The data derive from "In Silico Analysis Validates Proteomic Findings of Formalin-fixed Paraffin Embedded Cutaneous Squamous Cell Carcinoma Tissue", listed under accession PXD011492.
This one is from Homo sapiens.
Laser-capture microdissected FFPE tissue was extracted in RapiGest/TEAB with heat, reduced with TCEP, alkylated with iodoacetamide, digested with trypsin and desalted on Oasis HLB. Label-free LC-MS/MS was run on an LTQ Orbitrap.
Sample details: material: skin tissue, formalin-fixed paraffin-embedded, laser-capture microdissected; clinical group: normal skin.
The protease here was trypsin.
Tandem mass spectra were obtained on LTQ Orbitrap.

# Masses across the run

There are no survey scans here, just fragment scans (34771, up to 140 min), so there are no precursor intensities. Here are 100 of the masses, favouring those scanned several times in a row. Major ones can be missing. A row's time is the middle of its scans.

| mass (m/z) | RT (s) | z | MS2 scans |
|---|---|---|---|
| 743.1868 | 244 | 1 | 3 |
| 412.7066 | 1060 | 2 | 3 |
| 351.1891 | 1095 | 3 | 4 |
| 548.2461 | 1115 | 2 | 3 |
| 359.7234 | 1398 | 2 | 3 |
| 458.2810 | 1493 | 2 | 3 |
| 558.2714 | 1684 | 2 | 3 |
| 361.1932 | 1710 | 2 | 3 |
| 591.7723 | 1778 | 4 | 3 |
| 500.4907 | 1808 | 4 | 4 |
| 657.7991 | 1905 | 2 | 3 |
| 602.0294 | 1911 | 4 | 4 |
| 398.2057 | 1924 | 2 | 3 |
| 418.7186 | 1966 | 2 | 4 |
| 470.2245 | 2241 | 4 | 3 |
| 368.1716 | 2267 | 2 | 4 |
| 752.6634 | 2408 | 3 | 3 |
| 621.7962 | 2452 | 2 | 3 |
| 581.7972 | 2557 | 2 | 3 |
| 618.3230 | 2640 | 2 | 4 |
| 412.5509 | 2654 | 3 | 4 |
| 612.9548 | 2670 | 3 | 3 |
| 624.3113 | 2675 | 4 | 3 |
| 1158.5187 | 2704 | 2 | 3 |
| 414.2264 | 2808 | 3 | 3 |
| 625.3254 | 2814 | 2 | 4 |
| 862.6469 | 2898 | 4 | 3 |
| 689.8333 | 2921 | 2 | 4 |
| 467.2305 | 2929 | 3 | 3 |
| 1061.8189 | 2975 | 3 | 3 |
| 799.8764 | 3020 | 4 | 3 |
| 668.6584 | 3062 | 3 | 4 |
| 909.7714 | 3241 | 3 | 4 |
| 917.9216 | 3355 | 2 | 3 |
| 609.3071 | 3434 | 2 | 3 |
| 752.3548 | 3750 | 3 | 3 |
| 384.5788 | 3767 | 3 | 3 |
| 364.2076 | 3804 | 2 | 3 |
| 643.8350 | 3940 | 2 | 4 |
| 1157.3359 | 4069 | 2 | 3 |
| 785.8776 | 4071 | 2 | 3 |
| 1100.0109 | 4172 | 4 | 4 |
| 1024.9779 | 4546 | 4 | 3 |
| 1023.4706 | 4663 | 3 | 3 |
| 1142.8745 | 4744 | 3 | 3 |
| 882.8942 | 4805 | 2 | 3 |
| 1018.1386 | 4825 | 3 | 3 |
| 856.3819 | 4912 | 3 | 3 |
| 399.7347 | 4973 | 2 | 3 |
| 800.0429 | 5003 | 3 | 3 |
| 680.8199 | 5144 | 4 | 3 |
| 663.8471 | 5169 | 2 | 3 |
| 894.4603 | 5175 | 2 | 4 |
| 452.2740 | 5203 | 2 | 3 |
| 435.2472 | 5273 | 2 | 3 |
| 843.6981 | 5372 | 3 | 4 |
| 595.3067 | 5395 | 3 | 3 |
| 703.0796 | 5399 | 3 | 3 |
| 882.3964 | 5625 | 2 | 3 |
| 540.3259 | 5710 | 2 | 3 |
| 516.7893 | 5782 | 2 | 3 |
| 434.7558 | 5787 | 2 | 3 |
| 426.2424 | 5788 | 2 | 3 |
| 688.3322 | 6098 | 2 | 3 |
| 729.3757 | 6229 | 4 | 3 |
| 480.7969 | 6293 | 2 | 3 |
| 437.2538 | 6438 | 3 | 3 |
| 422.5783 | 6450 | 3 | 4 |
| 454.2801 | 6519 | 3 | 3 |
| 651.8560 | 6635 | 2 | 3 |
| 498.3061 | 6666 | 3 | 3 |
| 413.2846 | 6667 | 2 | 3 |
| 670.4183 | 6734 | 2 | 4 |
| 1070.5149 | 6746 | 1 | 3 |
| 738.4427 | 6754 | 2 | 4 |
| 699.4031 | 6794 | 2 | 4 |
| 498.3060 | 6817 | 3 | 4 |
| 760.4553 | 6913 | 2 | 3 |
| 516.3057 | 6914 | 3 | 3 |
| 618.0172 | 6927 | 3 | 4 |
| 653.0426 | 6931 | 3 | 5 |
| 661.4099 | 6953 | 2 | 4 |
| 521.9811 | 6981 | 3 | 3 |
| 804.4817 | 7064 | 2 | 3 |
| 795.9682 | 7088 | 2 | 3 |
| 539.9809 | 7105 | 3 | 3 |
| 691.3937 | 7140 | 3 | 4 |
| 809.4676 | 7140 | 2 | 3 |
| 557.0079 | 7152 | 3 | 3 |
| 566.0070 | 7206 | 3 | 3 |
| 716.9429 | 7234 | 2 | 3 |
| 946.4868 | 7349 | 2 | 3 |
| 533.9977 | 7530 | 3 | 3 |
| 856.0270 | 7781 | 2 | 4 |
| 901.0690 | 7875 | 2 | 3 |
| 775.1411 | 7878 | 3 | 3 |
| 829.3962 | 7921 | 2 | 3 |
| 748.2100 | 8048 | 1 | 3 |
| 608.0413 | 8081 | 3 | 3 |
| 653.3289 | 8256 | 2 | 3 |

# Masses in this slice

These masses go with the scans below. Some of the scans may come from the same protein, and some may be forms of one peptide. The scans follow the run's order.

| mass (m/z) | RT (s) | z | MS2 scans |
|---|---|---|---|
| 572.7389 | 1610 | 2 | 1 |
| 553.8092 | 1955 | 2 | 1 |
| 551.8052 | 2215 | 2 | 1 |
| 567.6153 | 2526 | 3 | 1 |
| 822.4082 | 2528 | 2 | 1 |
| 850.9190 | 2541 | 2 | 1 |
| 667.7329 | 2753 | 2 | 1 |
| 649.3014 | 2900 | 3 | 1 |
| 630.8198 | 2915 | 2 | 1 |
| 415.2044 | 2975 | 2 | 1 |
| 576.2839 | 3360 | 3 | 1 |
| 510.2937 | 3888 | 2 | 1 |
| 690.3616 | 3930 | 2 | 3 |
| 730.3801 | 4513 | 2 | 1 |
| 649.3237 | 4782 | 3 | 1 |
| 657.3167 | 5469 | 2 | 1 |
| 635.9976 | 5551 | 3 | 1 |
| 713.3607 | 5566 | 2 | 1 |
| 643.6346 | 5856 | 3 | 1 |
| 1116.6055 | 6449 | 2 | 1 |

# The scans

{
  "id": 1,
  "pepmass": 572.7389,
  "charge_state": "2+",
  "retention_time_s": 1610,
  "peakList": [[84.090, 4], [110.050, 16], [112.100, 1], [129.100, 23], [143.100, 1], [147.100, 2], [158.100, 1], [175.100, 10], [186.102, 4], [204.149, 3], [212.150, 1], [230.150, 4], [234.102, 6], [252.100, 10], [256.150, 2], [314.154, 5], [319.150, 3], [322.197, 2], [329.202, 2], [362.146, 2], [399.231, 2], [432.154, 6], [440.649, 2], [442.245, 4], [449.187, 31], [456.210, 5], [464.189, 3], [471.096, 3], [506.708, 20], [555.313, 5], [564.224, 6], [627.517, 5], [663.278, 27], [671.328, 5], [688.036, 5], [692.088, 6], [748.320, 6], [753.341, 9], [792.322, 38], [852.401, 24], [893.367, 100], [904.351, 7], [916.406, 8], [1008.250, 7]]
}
Fragment matches:
m/z 449.187: y3
m/z 663.278: y5
m/z 792.322: y6
m/z 893.367: y7
m/z 506.708: y8-H2O^2
m/z 564.224: p-NH3^2
Sequence: GGHTEVDNC[Carbamidomethyl]R, 99%

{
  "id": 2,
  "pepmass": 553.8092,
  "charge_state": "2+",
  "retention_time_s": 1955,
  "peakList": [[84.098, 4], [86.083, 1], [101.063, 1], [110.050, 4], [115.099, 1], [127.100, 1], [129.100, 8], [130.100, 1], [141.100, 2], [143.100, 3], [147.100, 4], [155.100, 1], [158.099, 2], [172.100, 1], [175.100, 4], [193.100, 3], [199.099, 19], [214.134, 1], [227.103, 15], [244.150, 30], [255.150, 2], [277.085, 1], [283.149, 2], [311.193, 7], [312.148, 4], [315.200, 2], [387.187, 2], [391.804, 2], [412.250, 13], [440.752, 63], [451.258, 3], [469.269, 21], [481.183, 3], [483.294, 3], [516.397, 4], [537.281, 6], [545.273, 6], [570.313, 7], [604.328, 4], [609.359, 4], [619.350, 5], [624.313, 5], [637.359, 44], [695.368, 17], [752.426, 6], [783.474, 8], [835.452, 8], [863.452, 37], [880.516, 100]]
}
Fragment matches:
m/z 315.200: y3
m/z 412.250: y4
m/z 483.294: y5
m/z 570.313: y6
m/z 783.474: y8
m/z 880.516: y9
m/z 227.103: b2
m/z 695.368: b7
m/z 863.452: b9
m/z 129.100: y1-H2O
Sequence: PEPAK[Methyl]SAPAPK, 85%

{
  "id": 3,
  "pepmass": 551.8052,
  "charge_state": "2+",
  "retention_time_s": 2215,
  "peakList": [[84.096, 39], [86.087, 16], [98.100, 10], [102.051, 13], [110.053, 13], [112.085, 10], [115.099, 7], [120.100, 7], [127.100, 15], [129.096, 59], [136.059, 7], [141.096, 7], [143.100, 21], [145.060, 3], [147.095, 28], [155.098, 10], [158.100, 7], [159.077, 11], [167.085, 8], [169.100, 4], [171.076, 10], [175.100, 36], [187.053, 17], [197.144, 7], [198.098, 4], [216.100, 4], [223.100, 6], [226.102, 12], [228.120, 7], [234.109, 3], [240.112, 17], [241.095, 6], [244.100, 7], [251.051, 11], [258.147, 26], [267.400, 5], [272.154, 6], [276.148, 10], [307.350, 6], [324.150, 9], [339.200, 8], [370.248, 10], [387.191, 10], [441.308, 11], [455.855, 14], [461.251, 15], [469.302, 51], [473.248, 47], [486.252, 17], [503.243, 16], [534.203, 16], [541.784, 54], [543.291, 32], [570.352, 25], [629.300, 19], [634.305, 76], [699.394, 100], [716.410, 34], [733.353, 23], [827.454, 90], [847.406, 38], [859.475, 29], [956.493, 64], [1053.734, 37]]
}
Fragment matches:
m/z 276.148: y2
m/z 634.305: y5
m/z 733.353: y6
m/z 847.406: y7
m/z 469.302: b4
m/z 570.352: b5
m/z 699.394: b6
m/z 827.454: b7
m/z 956.493: b8
m/z 543.291: p-NH3^2
Sequence: K[Methyl]LNVTEQEK, 90%

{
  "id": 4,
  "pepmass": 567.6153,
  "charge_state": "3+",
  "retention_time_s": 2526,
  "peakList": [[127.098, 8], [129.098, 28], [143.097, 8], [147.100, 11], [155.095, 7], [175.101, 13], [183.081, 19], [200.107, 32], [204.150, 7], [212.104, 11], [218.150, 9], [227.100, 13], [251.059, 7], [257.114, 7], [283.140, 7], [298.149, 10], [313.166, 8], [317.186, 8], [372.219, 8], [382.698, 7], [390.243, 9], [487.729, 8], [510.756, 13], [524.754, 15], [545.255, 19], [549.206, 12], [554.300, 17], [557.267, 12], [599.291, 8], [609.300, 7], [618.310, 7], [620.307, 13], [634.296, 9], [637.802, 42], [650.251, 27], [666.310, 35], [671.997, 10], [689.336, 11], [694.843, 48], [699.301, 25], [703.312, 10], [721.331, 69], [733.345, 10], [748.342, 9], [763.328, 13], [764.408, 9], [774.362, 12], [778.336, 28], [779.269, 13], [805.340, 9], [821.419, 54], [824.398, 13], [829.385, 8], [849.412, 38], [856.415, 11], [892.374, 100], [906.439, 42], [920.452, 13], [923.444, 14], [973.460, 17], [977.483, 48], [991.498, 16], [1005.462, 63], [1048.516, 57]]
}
Fragment matches:
m/z 218.150: y2
m/z 634.296: y6
m/z 721.331: y7
m/z 906.439: y8
m/z 977.483: y9
m/z 1048.516: y10
m/z 524.754: y10^2
m/z 637.802: y12^2
m/z 666.310: y13^2
m/z 694.843: y14^2
m/z 200.107: b2
m/z 372.219: y4-H2O
m/z 703.312: y7-H2O
m/z 733.345: b15-H2O^2
Sequence: AQLGGPEAAK[Carbamidomethyl]SDETAAK, 55%; or AQLGGPE[Carbamidomethyl]AAKSDETAAK, 10%; or [Carbamidomethyl]-AQLGGPEAAKSDETAAK, 10%
Positional isomers that this scan does not fully resolve.

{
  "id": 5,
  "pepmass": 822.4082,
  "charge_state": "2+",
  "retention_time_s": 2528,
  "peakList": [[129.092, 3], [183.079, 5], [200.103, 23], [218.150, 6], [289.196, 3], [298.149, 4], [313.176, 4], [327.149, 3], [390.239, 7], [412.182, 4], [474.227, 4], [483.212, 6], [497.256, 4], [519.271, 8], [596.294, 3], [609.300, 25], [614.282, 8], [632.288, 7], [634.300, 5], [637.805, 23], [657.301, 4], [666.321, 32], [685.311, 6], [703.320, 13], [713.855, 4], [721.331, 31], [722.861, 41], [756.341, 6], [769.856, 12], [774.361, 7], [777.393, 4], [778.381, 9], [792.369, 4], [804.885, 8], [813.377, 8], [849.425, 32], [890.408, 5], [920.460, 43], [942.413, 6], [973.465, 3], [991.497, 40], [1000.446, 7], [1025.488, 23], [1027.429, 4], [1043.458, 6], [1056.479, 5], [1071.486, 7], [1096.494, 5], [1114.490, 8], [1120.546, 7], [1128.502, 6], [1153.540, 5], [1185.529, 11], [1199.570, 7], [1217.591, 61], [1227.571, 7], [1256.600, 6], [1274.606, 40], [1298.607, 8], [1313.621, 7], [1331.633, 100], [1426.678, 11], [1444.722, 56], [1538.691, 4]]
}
Fragment matches:
m/z 218.150: y2
m/z 390.239: y4
m/z 519.271: y5
m/z 634.300: y6
m/z 721.331: y7
m/z 849.425: y8
m/z 920.460: y9
m/z 991.497: y10
m/z 1120.546: y11
m/z 1217.591: y12
m/z 609.300: y12^2
m/z 1274.606: y13
m/z 637.805: y13^2
m/z 1331.633: y14
m/z 666.321: y14^2
m/z 1444.722: y15
m/z 722.861: y15^2
m/z 200.103: b2
m/z 1426.678: b15
m/z 703.320: y7-H2O
m/z 1199.570: y12-H2O
m/z 1256.600: y13-H2O
m/z 1313.621: y14-H2O
m/z 713.855: y15-H2O^2
m/z 183.079: b2-NH3
m/z 777.393: b9-H2O
m/z 497.256: b11-NH3^2
Sequence: AQLGGPEAAKSDETAAK, 99%

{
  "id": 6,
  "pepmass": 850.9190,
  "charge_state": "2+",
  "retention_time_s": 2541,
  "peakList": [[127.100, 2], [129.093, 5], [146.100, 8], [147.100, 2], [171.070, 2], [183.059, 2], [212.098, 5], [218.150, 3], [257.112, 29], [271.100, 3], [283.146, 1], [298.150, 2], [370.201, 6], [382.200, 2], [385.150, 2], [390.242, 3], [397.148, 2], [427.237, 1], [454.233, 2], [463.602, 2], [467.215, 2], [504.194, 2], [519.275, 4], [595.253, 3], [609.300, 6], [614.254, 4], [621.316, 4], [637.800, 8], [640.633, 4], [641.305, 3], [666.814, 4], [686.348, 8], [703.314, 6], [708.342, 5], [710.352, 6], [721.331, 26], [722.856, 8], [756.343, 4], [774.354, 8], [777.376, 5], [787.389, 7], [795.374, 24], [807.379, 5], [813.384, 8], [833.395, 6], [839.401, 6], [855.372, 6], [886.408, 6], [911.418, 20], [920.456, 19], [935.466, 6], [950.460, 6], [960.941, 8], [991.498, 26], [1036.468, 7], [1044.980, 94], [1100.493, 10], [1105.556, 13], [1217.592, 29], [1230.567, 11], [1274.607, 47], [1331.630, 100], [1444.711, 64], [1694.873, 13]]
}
Against scan 5, the neutral mass is about 57.02 Da heavier. Recurring here: scan 5's y10, y12, y12^2, y13, y13^2, y14, y15 and y15^2.
Fragment matches:
m/z 218.150: y2
m/z 390.242: y4
m/z 519.275: y5
m/z 721.331: y7
m/z 920.456: y9
m/z 991.498: y10
m/z 1217.592: y12
m/z 609.300: y12^2
m/z 1274.607: y13
m/z 637.800: y13^2
m/z 1331.630: y14
m/z 1444.711: y15
m/z 722.856: y15^2
m/z 370.201: b3
m/z 427.237: b4
m/z 710.352: b7
m/z 703.314: y7-H2O
m/z 467.215: b5-NH3
Sequence: [Carbamidomethyl]-AQLGGPEAAKSDETAAK, 70%

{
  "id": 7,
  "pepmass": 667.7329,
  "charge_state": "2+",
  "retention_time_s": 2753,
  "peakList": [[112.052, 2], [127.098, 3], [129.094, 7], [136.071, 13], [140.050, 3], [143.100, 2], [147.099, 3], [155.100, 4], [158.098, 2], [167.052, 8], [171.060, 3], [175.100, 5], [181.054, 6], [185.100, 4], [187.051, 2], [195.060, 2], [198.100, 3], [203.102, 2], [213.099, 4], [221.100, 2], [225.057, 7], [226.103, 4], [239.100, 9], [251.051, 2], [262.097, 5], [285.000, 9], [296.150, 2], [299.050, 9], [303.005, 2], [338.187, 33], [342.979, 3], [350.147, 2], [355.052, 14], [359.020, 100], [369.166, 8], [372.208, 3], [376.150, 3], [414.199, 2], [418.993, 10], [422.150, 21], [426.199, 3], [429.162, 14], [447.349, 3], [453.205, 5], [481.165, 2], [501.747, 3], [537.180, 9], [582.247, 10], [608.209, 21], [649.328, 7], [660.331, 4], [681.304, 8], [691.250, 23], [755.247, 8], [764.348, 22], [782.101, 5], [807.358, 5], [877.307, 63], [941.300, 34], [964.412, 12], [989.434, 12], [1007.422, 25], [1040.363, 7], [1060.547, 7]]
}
Fragment matches: none made
Sequence: no confident match

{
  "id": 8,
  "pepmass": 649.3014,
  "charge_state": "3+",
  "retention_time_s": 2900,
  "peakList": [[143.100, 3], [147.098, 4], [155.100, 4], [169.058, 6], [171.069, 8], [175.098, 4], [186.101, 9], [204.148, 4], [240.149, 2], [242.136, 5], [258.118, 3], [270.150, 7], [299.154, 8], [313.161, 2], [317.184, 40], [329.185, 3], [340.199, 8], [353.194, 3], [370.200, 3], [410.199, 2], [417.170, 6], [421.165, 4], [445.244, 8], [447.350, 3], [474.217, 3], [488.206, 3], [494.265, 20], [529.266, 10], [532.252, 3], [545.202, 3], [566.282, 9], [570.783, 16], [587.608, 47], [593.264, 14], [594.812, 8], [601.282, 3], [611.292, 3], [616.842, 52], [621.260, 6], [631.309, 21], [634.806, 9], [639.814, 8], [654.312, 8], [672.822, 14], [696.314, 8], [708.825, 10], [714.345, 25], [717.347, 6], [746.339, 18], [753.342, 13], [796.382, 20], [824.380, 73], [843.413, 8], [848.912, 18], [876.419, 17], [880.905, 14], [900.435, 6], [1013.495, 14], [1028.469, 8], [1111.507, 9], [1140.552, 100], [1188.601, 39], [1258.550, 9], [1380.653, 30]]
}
Fragment matches:
m/z 317.184: y3
m/z 1140.552: y12
m/z 570.783: y12^2
m/z 672.822: y14^2
m/z 746.339: y15^2
m/z 824.380: y17^2
m/z 880.905: y18^2
m/z 587.608: y18^3
m/z 601.282: b12^2
m/z 714.345: y15-CH4SO^2
m/z 848.912: y18-CH4SO^2
m/z 169.058: b2-NH3
m/z 621.260: internal P[Oxidation]GVM[Oxidation]GF
Sequence: GQP[Oxidation]GVM[Oxidation]GFP[Oxidation]GPKGANGEP[Oxidation]GK, 35%

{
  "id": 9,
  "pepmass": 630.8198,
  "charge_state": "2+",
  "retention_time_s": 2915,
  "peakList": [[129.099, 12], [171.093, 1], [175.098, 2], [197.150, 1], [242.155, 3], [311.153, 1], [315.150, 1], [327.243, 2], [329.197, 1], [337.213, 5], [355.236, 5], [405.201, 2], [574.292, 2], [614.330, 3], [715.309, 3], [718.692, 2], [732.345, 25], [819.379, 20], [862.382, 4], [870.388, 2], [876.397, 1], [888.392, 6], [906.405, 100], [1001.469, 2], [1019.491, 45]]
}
Fragment matches:
m/z 405.201: y3
m/z 732.345: y6
m/z 819.379: y7
m/z 906.405: y8
m/z 1019.491: y9
m/z 574.292: y10^2
m/z 355.236: b3
m/z 715.309: y6-NH3
m/z 888.392: y8-H2O
m/z 1001.469: y9-H2O
Sequence: [Acetyl]-AKISSPTETER, 99%

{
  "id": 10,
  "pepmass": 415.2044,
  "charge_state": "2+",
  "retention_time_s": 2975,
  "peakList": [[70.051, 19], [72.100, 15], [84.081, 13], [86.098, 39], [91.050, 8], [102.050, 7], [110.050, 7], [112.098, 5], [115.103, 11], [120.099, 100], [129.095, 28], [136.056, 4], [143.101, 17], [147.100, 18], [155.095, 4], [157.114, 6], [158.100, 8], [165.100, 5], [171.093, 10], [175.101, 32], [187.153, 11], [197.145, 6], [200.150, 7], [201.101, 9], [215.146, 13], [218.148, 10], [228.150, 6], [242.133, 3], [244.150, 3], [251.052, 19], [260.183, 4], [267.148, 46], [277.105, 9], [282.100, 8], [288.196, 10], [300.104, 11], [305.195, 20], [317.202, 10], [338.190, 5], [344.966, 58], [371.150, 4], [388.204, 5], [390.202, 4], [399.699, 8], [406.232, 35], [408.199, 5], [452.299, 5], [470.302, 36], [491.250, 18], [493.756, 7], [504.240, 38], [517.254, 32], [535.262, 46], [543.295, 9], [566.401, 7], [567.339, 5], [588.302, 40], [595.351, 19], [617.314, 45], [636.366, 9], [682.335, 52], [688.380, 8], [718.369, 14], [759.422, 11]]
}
Fragment matches:
m/z 218.148: y2
m/z 406.232: y4
m/z 535.262: y5
m/z 682.335: y6
m/z 517.254: y5-H2O
m/z 267.148: a2
m/z 84.081: Imm-K-NH3
Sequence: FFETSAK, 60%

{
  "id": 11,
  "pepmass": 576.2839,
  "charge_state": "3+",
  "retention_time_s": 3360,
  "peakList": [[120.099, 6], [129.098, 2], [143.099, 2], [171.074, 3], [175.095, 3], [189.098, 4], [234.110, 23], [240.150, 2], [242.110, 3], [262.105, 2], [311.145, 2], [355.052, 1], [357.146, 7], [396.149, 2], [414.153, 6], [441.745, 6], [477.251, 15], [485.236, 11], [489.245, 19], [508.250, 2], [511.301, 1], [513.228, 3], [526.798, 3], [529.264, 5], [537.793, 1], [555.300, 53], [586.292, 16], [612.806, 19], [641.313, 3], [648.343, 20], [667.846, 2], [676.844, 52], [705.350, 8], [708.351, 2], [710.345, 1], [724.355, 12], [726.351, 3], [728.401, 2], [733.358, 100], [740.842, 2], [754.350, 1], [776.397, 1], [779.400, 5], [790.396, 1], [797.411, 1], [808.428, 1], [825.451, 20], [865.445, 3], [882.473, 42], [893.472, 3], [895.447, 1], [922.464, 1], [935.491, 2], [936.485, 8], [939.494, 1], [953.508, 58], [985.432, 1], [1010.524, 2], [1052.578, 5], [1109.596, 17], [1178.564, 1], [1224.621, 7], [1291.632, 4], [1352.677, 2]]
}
Fragment matches:
m/z 529.264: y5
m/z 586.292: y6
m/z 939.494: y10
m/z 1052.578: y11
m/z 526.798: y11^2
m/z 1109.596: y12
m/z 555.300: y12^2
m/z 1224.621: y13
m/z 612.806: y13^2
m/z 1352.677: y14
m/z 676.844: y14^2
m/z 705.350: y15^2
m/z 508.250: y16^3
m/z 922.464: y10-NH3
m/z 667.846: y14-H2O^2
Sequence: GFP[Oxidation]GQDGLAGPKGAPGER, 35%

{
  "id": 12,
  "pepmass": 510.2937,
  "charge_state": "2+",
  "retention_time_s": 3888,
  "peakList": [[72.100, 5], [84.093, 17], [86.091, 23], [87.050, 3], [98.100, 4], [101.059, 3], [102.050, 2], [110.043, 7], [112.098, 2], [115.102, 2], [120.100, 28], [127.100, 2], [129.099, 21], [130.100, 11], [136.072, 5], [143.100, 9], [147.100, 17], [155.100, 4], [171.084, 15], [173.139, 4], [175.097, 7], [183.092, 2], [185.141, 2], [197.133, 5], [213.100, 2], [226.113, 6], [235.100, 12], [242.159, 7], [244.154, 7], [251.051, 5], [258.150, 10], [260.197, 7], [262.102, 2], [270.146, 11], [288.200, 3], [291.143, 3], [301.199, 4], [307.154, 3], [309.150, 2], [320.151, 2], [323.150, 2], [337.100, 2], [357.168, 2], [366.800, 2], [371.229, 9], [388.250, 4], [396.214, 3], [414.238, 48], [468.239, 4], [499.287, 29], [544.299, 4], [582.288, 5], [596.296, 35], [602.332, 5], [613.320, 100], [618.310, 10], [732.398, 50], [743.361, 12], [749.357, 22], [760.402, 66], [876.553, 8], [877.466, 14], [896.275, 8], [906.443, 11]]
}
Fragment matches:
m/z 260.197: y2
m/z 877.466: y7
m/z 371.229: b3
m/z 499.287: b4
m/z 613.320: b5
m/z 760.402: b6
m/z 596.296: b5-NH3
m/z 743.361: b6-NH3
Sequence: K[Methyl]DLQNFLK, 80%

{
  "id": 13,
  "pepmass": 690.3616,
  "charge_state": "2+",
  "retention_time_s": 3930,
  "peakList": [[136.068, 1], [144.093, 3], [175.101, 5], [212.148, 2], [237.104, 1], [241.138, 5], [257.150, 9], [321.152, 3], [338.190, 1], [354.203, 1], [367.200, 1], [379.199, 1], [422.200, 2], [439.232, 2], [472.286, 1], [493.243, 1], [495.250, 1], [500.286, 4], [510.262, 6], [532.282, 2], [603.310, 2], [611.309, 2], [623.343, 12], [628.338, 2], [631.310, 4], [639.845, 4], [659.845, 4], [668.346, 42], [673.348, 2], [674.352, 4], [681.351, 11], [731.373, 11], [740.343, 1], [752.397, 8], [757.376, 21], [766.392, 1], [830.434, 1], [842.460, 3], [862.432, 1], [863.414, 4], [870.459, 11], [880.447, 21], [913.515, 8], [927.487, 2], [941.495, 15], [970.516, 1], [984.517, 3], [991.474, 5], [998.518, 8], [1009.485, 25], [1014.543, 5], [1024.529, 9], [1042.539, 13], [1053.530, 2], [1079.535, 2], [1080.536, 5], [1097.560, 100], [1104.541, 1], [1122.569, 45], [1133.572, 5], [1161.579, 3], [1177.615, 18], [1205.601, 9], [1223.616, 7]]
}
Fragment matches:
m/z 439.232: y3
m/z 510.262: y4
m/z 623.343: y5
m/z 752.397: y6
m/z 880.447: y7
m/z 1009.485: y8
m/z 1122.569: y9
m/z 639.845: y10^2
m/z 500.286: b4
m/z 628.338: b5
m/z 757.376: b6
m/z 379.199: b6^2
m/z 870.459: b7
m/z 941.495: b8
m/z 1042.539: b9
m/z 1205.601: b10
m/z 603.310: b10^2
m/z 321.152: y2-NH3
m/z 422.200: y3-NH3
m/z 493.243: y4-NH3
m/z 862.432: y7-H2O
m/z 863.414: y7-NH3
m/z 991.474: y8-H2O
m/z 1104.541: y9-H2O
m/z 611.309: b5-NH3
m/z 740.343: b6-NH3
m/z 1024.529: b9-H2O
m/z 472.286: a4
m/z 842.460: a7
m/z 1014.543: a9
m/z 1177.615: a10
m/z 681.351: p-H2O^2
Sequence: TRLEQEIATYR, 99%

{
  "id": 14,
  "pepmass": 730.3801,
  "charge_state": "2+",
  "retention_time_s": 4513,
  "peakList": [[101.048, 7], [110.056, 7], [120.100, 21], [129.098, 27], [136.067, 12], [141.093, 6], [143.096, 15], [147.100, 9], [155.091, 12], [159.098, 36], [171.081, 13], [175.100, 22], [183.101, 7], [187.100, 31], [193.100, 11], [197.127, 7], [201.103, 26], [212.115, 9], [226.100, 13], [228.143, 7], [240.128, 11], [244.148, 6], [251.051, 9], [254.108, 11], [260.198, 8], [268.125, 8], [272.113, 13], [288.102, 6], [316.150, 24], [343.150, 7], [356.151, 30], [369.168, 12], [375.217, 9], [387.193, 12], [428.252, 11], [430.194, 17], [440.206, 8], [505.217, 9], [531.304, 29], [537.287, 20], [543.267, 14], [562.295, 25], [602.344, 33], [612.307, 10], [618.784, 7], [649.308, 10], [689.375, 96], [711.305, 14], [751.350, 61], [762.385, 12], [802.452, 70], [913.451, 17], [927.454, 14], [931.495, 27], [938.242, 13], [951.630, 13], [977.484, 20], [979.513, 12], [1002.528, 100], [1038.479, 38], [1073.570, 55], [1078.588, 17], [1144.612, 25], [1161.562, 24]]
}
Fragment matches:
m/z 260.198: y2
m/z 375.217: y3
m/z 531.304: y4
m/z 602.344: y5
m/z 689.375: y6
m/z 802.452: y7
m/z 931.495: y8
m/z 1002.528: y9
m/z 1073.570: y10
m/z 537.287: y10^2
m/z 1144.612: y11
m/z 316.150: b3
m/z 387.193: b4
m/z 543.267: b11^2
m/z 369.168: b4-H2O
m/z 440.206: b5-H2O
Sequence: SVEAAAELSAK[Formyl]DLK, 90%

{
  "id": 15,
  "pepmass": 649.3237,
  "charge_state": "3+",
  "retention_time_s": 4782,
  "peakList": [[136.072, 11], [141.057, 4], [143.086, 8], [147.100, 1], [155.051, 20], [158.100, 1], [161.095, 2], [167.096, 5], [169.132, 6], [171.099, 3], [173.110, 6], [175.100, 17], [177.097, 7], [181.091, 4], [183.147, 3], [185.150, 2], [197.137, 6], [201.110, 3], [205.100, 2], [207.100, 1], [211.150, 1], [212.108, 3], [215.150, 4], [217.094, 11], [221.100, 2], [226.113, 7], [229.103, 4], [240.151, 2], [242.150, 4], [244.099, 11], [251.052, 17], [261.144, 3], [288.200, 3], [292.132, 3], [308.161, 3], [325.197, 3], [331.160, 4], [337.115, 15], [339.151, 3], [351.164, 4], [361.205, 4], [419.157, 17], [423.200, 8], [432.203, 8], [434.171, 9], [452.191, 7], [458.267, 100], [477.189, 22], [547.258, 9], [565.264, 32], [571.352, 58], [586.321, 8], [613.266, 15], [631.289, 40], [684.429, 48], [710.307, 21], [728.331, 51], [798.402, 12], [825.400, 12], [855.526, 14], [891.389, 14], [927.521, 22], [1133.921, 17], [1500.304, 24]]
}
Fragment matches:
m/z 458.267: y4
m/z 571.352: y5
m/z 684.429: y6
m/z 927.521: y8
m/z 452.191: b3
m/z 565.264: b4
m/z 728.331: b5
m/z 891.389: b6
m/z 434.171: b3-H2O
m/z 547.258: b4-H2O
m/z 710.307: b5-H2O
m/z 242.150: internal QL
m/z 136.072: Imm-Y
Sequence: [Carbamidomethyl]-EQHLYYQDQLLPVSR, 60%; or EQH[Carbamidomethyl]LYYQDQLLPVSR, 10%
Positional isomers that this scan does not fully resolve.

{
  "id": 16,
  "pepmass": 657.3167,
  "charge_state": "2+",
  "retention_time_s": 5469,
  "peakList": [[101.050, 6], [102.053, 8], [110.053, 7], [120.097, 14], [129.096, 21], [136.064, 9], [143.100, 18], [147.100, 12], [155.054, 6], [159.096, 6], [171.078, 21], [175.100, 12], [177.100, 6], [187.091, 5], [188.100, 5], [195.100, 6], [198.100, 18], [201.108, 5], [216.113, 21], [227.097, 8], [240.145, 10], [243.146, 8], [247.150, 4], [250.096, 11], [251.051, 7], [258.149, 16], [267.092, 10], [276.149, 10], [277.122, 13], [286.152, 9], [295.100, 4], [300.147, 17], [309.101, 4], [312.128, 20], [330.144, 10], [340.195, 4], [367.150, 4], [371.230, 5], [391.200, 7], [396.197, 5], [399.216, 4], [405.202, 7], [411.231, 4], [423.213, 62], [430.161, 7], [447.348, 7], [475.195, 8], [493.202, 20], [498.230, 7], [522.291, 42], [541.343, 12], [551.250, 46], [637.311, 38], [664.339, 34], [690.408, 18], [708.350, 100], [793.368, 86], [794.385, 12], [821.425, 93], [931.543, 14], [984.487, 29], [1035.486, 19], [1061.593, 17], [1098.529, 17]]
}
Fragment matches:
m/z 821.425: y6
m/z 984.487: y7
m/z 1098.529: y8
m/z 493.202: b4
m/z 312.128: b3-H2O
m/z 188.100: a2
Sequence: SQNYFTNRQR, 85%
Likely interfering peptide: HGVQELEIELQSQLSKK/3 at m/z 656.02, with b5 551.250, y6 690.408, b7 793.368, y8 931.543

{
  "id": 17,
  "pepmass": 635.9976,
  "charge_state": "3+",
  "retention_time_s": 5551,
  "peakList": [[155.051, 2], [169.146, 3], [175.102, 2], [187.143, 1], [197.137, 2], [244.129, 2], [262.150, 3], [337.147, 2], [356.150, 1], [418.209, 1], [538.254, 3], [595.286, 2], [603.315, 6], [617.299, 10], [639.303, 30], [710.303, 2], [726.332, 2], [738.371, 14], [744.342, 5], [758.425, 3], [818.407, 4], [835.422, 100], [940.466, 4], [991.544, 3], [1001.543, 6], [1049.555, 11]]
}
Fragment matches:
m/z 262.150: y2
m/z 538.254: y4
m/z 639.303: y5
m/z 738.371: y6
m/z 835.422: y7
m/z 418.209: y7^2
m/z 1049.555: y9
m/z 744.342: b7
m/z 818.407: y7-NH3
m/z 726.332: b7-H2O
m/z 940.466: b9-H2O
Sequence: LATQSNEITIPVTFESR, 90%

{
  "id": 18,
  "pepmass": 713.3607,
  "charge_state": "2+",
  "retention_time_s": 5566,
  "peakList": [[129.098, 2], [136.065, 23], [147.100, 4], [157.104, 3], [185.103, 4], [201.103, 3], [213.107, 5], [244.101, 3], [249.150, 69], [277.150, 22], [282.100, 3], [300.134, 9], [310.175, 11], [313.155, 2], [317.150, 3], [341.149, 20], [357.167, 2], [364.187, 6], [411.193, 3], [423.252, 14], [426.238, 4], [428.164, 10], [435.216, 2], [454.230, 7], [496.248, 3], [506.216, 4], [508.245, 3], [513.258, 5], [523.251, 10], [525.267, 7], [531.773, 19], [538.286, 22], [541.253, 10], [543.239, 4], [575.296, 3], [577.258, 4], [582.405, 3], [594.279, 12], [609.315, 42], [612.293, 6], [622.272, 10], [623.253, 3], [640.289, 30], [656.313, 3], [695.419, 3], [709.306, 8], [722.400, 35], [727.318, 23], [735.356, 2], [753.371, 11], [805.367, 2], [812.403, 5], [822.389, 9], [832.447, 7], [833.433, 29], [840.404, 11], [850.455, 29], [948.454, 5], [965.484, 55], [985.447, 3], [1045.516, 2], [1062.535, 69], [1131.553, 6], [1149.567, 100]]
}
Fragment matches:
m/z 310.175: y2
m/z 423.252: y3
m/z 538.286: y4
m/z 609.315: y5
m/z 722.400: y6
m/z 850.455: y7
m/z 965.484: y8
m/z 1062.535: y9
m/z 531.773: y9^2
m/z 1149.567: y10
m/z 575.296: y10^2
m/z 277.150: b2
m/z 364.187: b3
m/z 832.447: y7-H2O
m/z 833.433: y7-NH3
m/z 948.454: y8-NH3
m/z 1045.516: y9-NH3
m/z 523.251: y9-NH3^2
m/z 1131.553: y10-H2O
m/z 985.447: b9-H2O
m/z 640.289: internal PDQLAD
Sequence: YISPDQLADLYK, 99%

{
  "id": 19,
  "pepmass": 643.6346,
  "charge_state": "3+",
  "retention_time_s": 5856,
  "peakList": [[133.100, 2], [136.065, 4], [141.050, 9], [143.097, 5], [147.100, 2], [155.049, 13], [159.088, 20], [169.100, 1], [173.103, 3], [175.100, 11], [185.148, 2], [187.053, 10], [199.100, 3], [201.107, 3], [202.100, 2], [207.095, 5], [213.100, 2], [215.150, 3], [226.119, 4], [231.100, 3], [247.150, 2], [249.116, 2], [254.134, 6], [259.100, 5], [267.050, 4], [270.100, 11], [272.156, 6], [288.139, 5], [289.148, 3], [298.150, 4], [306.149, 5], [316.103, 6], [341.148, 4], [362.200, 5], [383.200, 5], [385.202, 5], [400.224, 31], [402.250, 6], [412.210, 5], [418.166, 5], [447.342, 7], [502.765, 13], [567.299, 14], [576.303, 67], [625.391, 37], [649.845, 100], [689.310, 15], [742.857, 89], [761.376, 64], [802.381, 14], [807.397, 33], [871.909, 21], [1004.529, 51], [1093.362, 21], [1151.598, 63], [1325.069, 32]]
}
Fragment matches:
m/z 402.250: y3
m/z 761.376: y6
m/z 1004.529: y8
m/z 502.765: y8^2
m/z 1151.598: y9
m/z 576.303: y9^2
m/z 649.845: y10^2
m/z 807.397: y12^2
m/z 871.909: y13^2
m/z 567.299: y9-H2O^2
m/z 159.088: Imm-W
Sequence: DAEEWFFTK[Methyl]TEELNR, 90%

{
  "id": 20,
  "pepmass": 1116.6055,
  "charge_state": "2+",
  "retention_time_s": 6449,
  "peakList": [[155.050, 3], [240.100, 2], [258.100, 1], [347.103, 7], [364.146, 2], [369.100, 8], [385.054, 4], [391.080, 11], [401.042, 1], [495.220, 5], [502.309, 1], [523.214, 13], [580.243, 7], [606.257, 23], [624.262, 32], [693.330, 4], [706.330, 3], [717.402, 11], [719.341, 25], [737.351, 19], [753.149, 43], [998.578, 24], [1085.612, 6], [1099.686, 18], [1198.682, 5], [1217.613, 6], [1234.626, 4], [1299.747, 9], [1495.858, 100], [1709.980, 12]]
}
Fragment matches:
m/z 502.309: y4
m/z 717.402: y6
m/z 998.578: y9
m/z 1085.612: y10
m/z 1198.682: y11
m/z 1299.747: y12
m/z 1495.858: y14
m/z 1709.980: y16
m/z 523.214: b4
m/z 624.262: b5
m/z 737.351: b6
m/z 1234.626: b11
m/z 240.100: b2-H2O
m/z 606.257: b5-H2O
m/z 719.341: b6-H2O
m/z 1217.613: b11-NH3
Sequence: [Acetyl]-SQQHTLPVTLSPALSQELLK, 90%

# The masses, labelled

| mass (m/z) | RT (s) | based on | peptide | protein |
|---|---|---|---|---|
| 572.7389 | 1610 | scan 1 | GGHTEVDNC[Carbamidomethyl]R | DSC3 (or a close relative) |
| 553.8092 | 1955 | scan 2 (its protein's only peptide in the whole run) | PEPAK[Methyl]SAPAPK | H2BC4 (or a close relative) (rests on one peptide) |
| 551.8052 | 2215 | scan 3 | K[Methyl]LNVTEQEK | ENO1 |
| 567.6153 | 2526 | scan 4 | AQLGGPEAAK[Carbamidomethyl]SDETAAK (uncertain) | HSPB1, if the peptide is right |
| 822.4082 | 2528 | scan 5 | AQLGGPEAAKSDETAAK | HSPB1 |
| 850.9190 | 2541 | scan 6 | [Carbamidomethyl]-AQLGGPEAAKSDETAAK (uncertain) | HSPB1, if the peptide is right |
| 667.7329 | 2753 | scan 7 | unknown | - |
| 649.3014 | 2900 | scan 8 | GQP[Oxidation]GVM[Oxidation]GFP[Oxidation]GPKGANGEP[Oxidation]GK (only a guess) | COL2A1, if the peptide is right |
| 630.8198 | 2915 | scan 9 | [Acetyl]-AKISSPTETER | S100A11 |
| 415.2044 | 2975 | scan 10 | FFETSAK (uncertain) | RAB10 (or a close relative), if the peptide is right |
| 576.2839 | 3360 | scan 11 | GFP[Oxidation]GQDGLAGPKGAPGER (only a guess) | COL2A1, if the peptide is right |
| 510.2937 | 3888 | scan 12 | K[Methyl]DLQNFLK (uncertain) | S100A9, if the peptide is right |
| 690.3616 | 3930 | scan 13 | TRLEQEIATYR | KRT14 (or a close relative) |
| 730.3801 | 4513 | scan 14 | SVEAAAELSAK[Formyl]DLK | PTMS |
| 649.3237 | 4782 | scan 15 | [Carbamidomethyl]-EQHLYYQDQLLPVSR (uncertain) | TPSB2 (or a close relative), if the peptide is right |
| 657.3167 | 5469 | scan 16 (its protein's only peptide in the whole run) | SQNYFTNRQR | MEPE (rests on one peptide) |
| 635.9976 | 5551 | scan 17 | LATQSNEITIPVTFESR | HSPB1 |
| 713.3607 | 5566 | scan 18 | YISPDQLADLYK | ENO1 |
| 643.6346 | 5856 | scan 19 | DAEEWFFTK[Methyl]TEELNR | KRT14 (or a close relative) |
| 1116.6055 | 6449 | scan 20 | [Acetyl]-SQQHTLPVTLSPALSQELLK | IVL |

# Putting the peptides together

- Scans 3 and 18: 2 peptides of Alpha-enolase (ENO1, P06733). These scans cover residues 81-89 and 270-281 of its 434 residues.
- Scans 5 and 17: 2 peptides of Heat shock protein beta-1 (HSPB1, P04792). These scans cover residues 172-205 of its 205 residues. Scans 4 and 6 may belong here too.
- Scans 13 and 19: 2 peptides of Keratin, type I cytoskeletal 14 (KRT14, P02533). These scans cover residues 301-315 and 406-416 of its 472 residues. 1 of the peptides could also come from a close relative.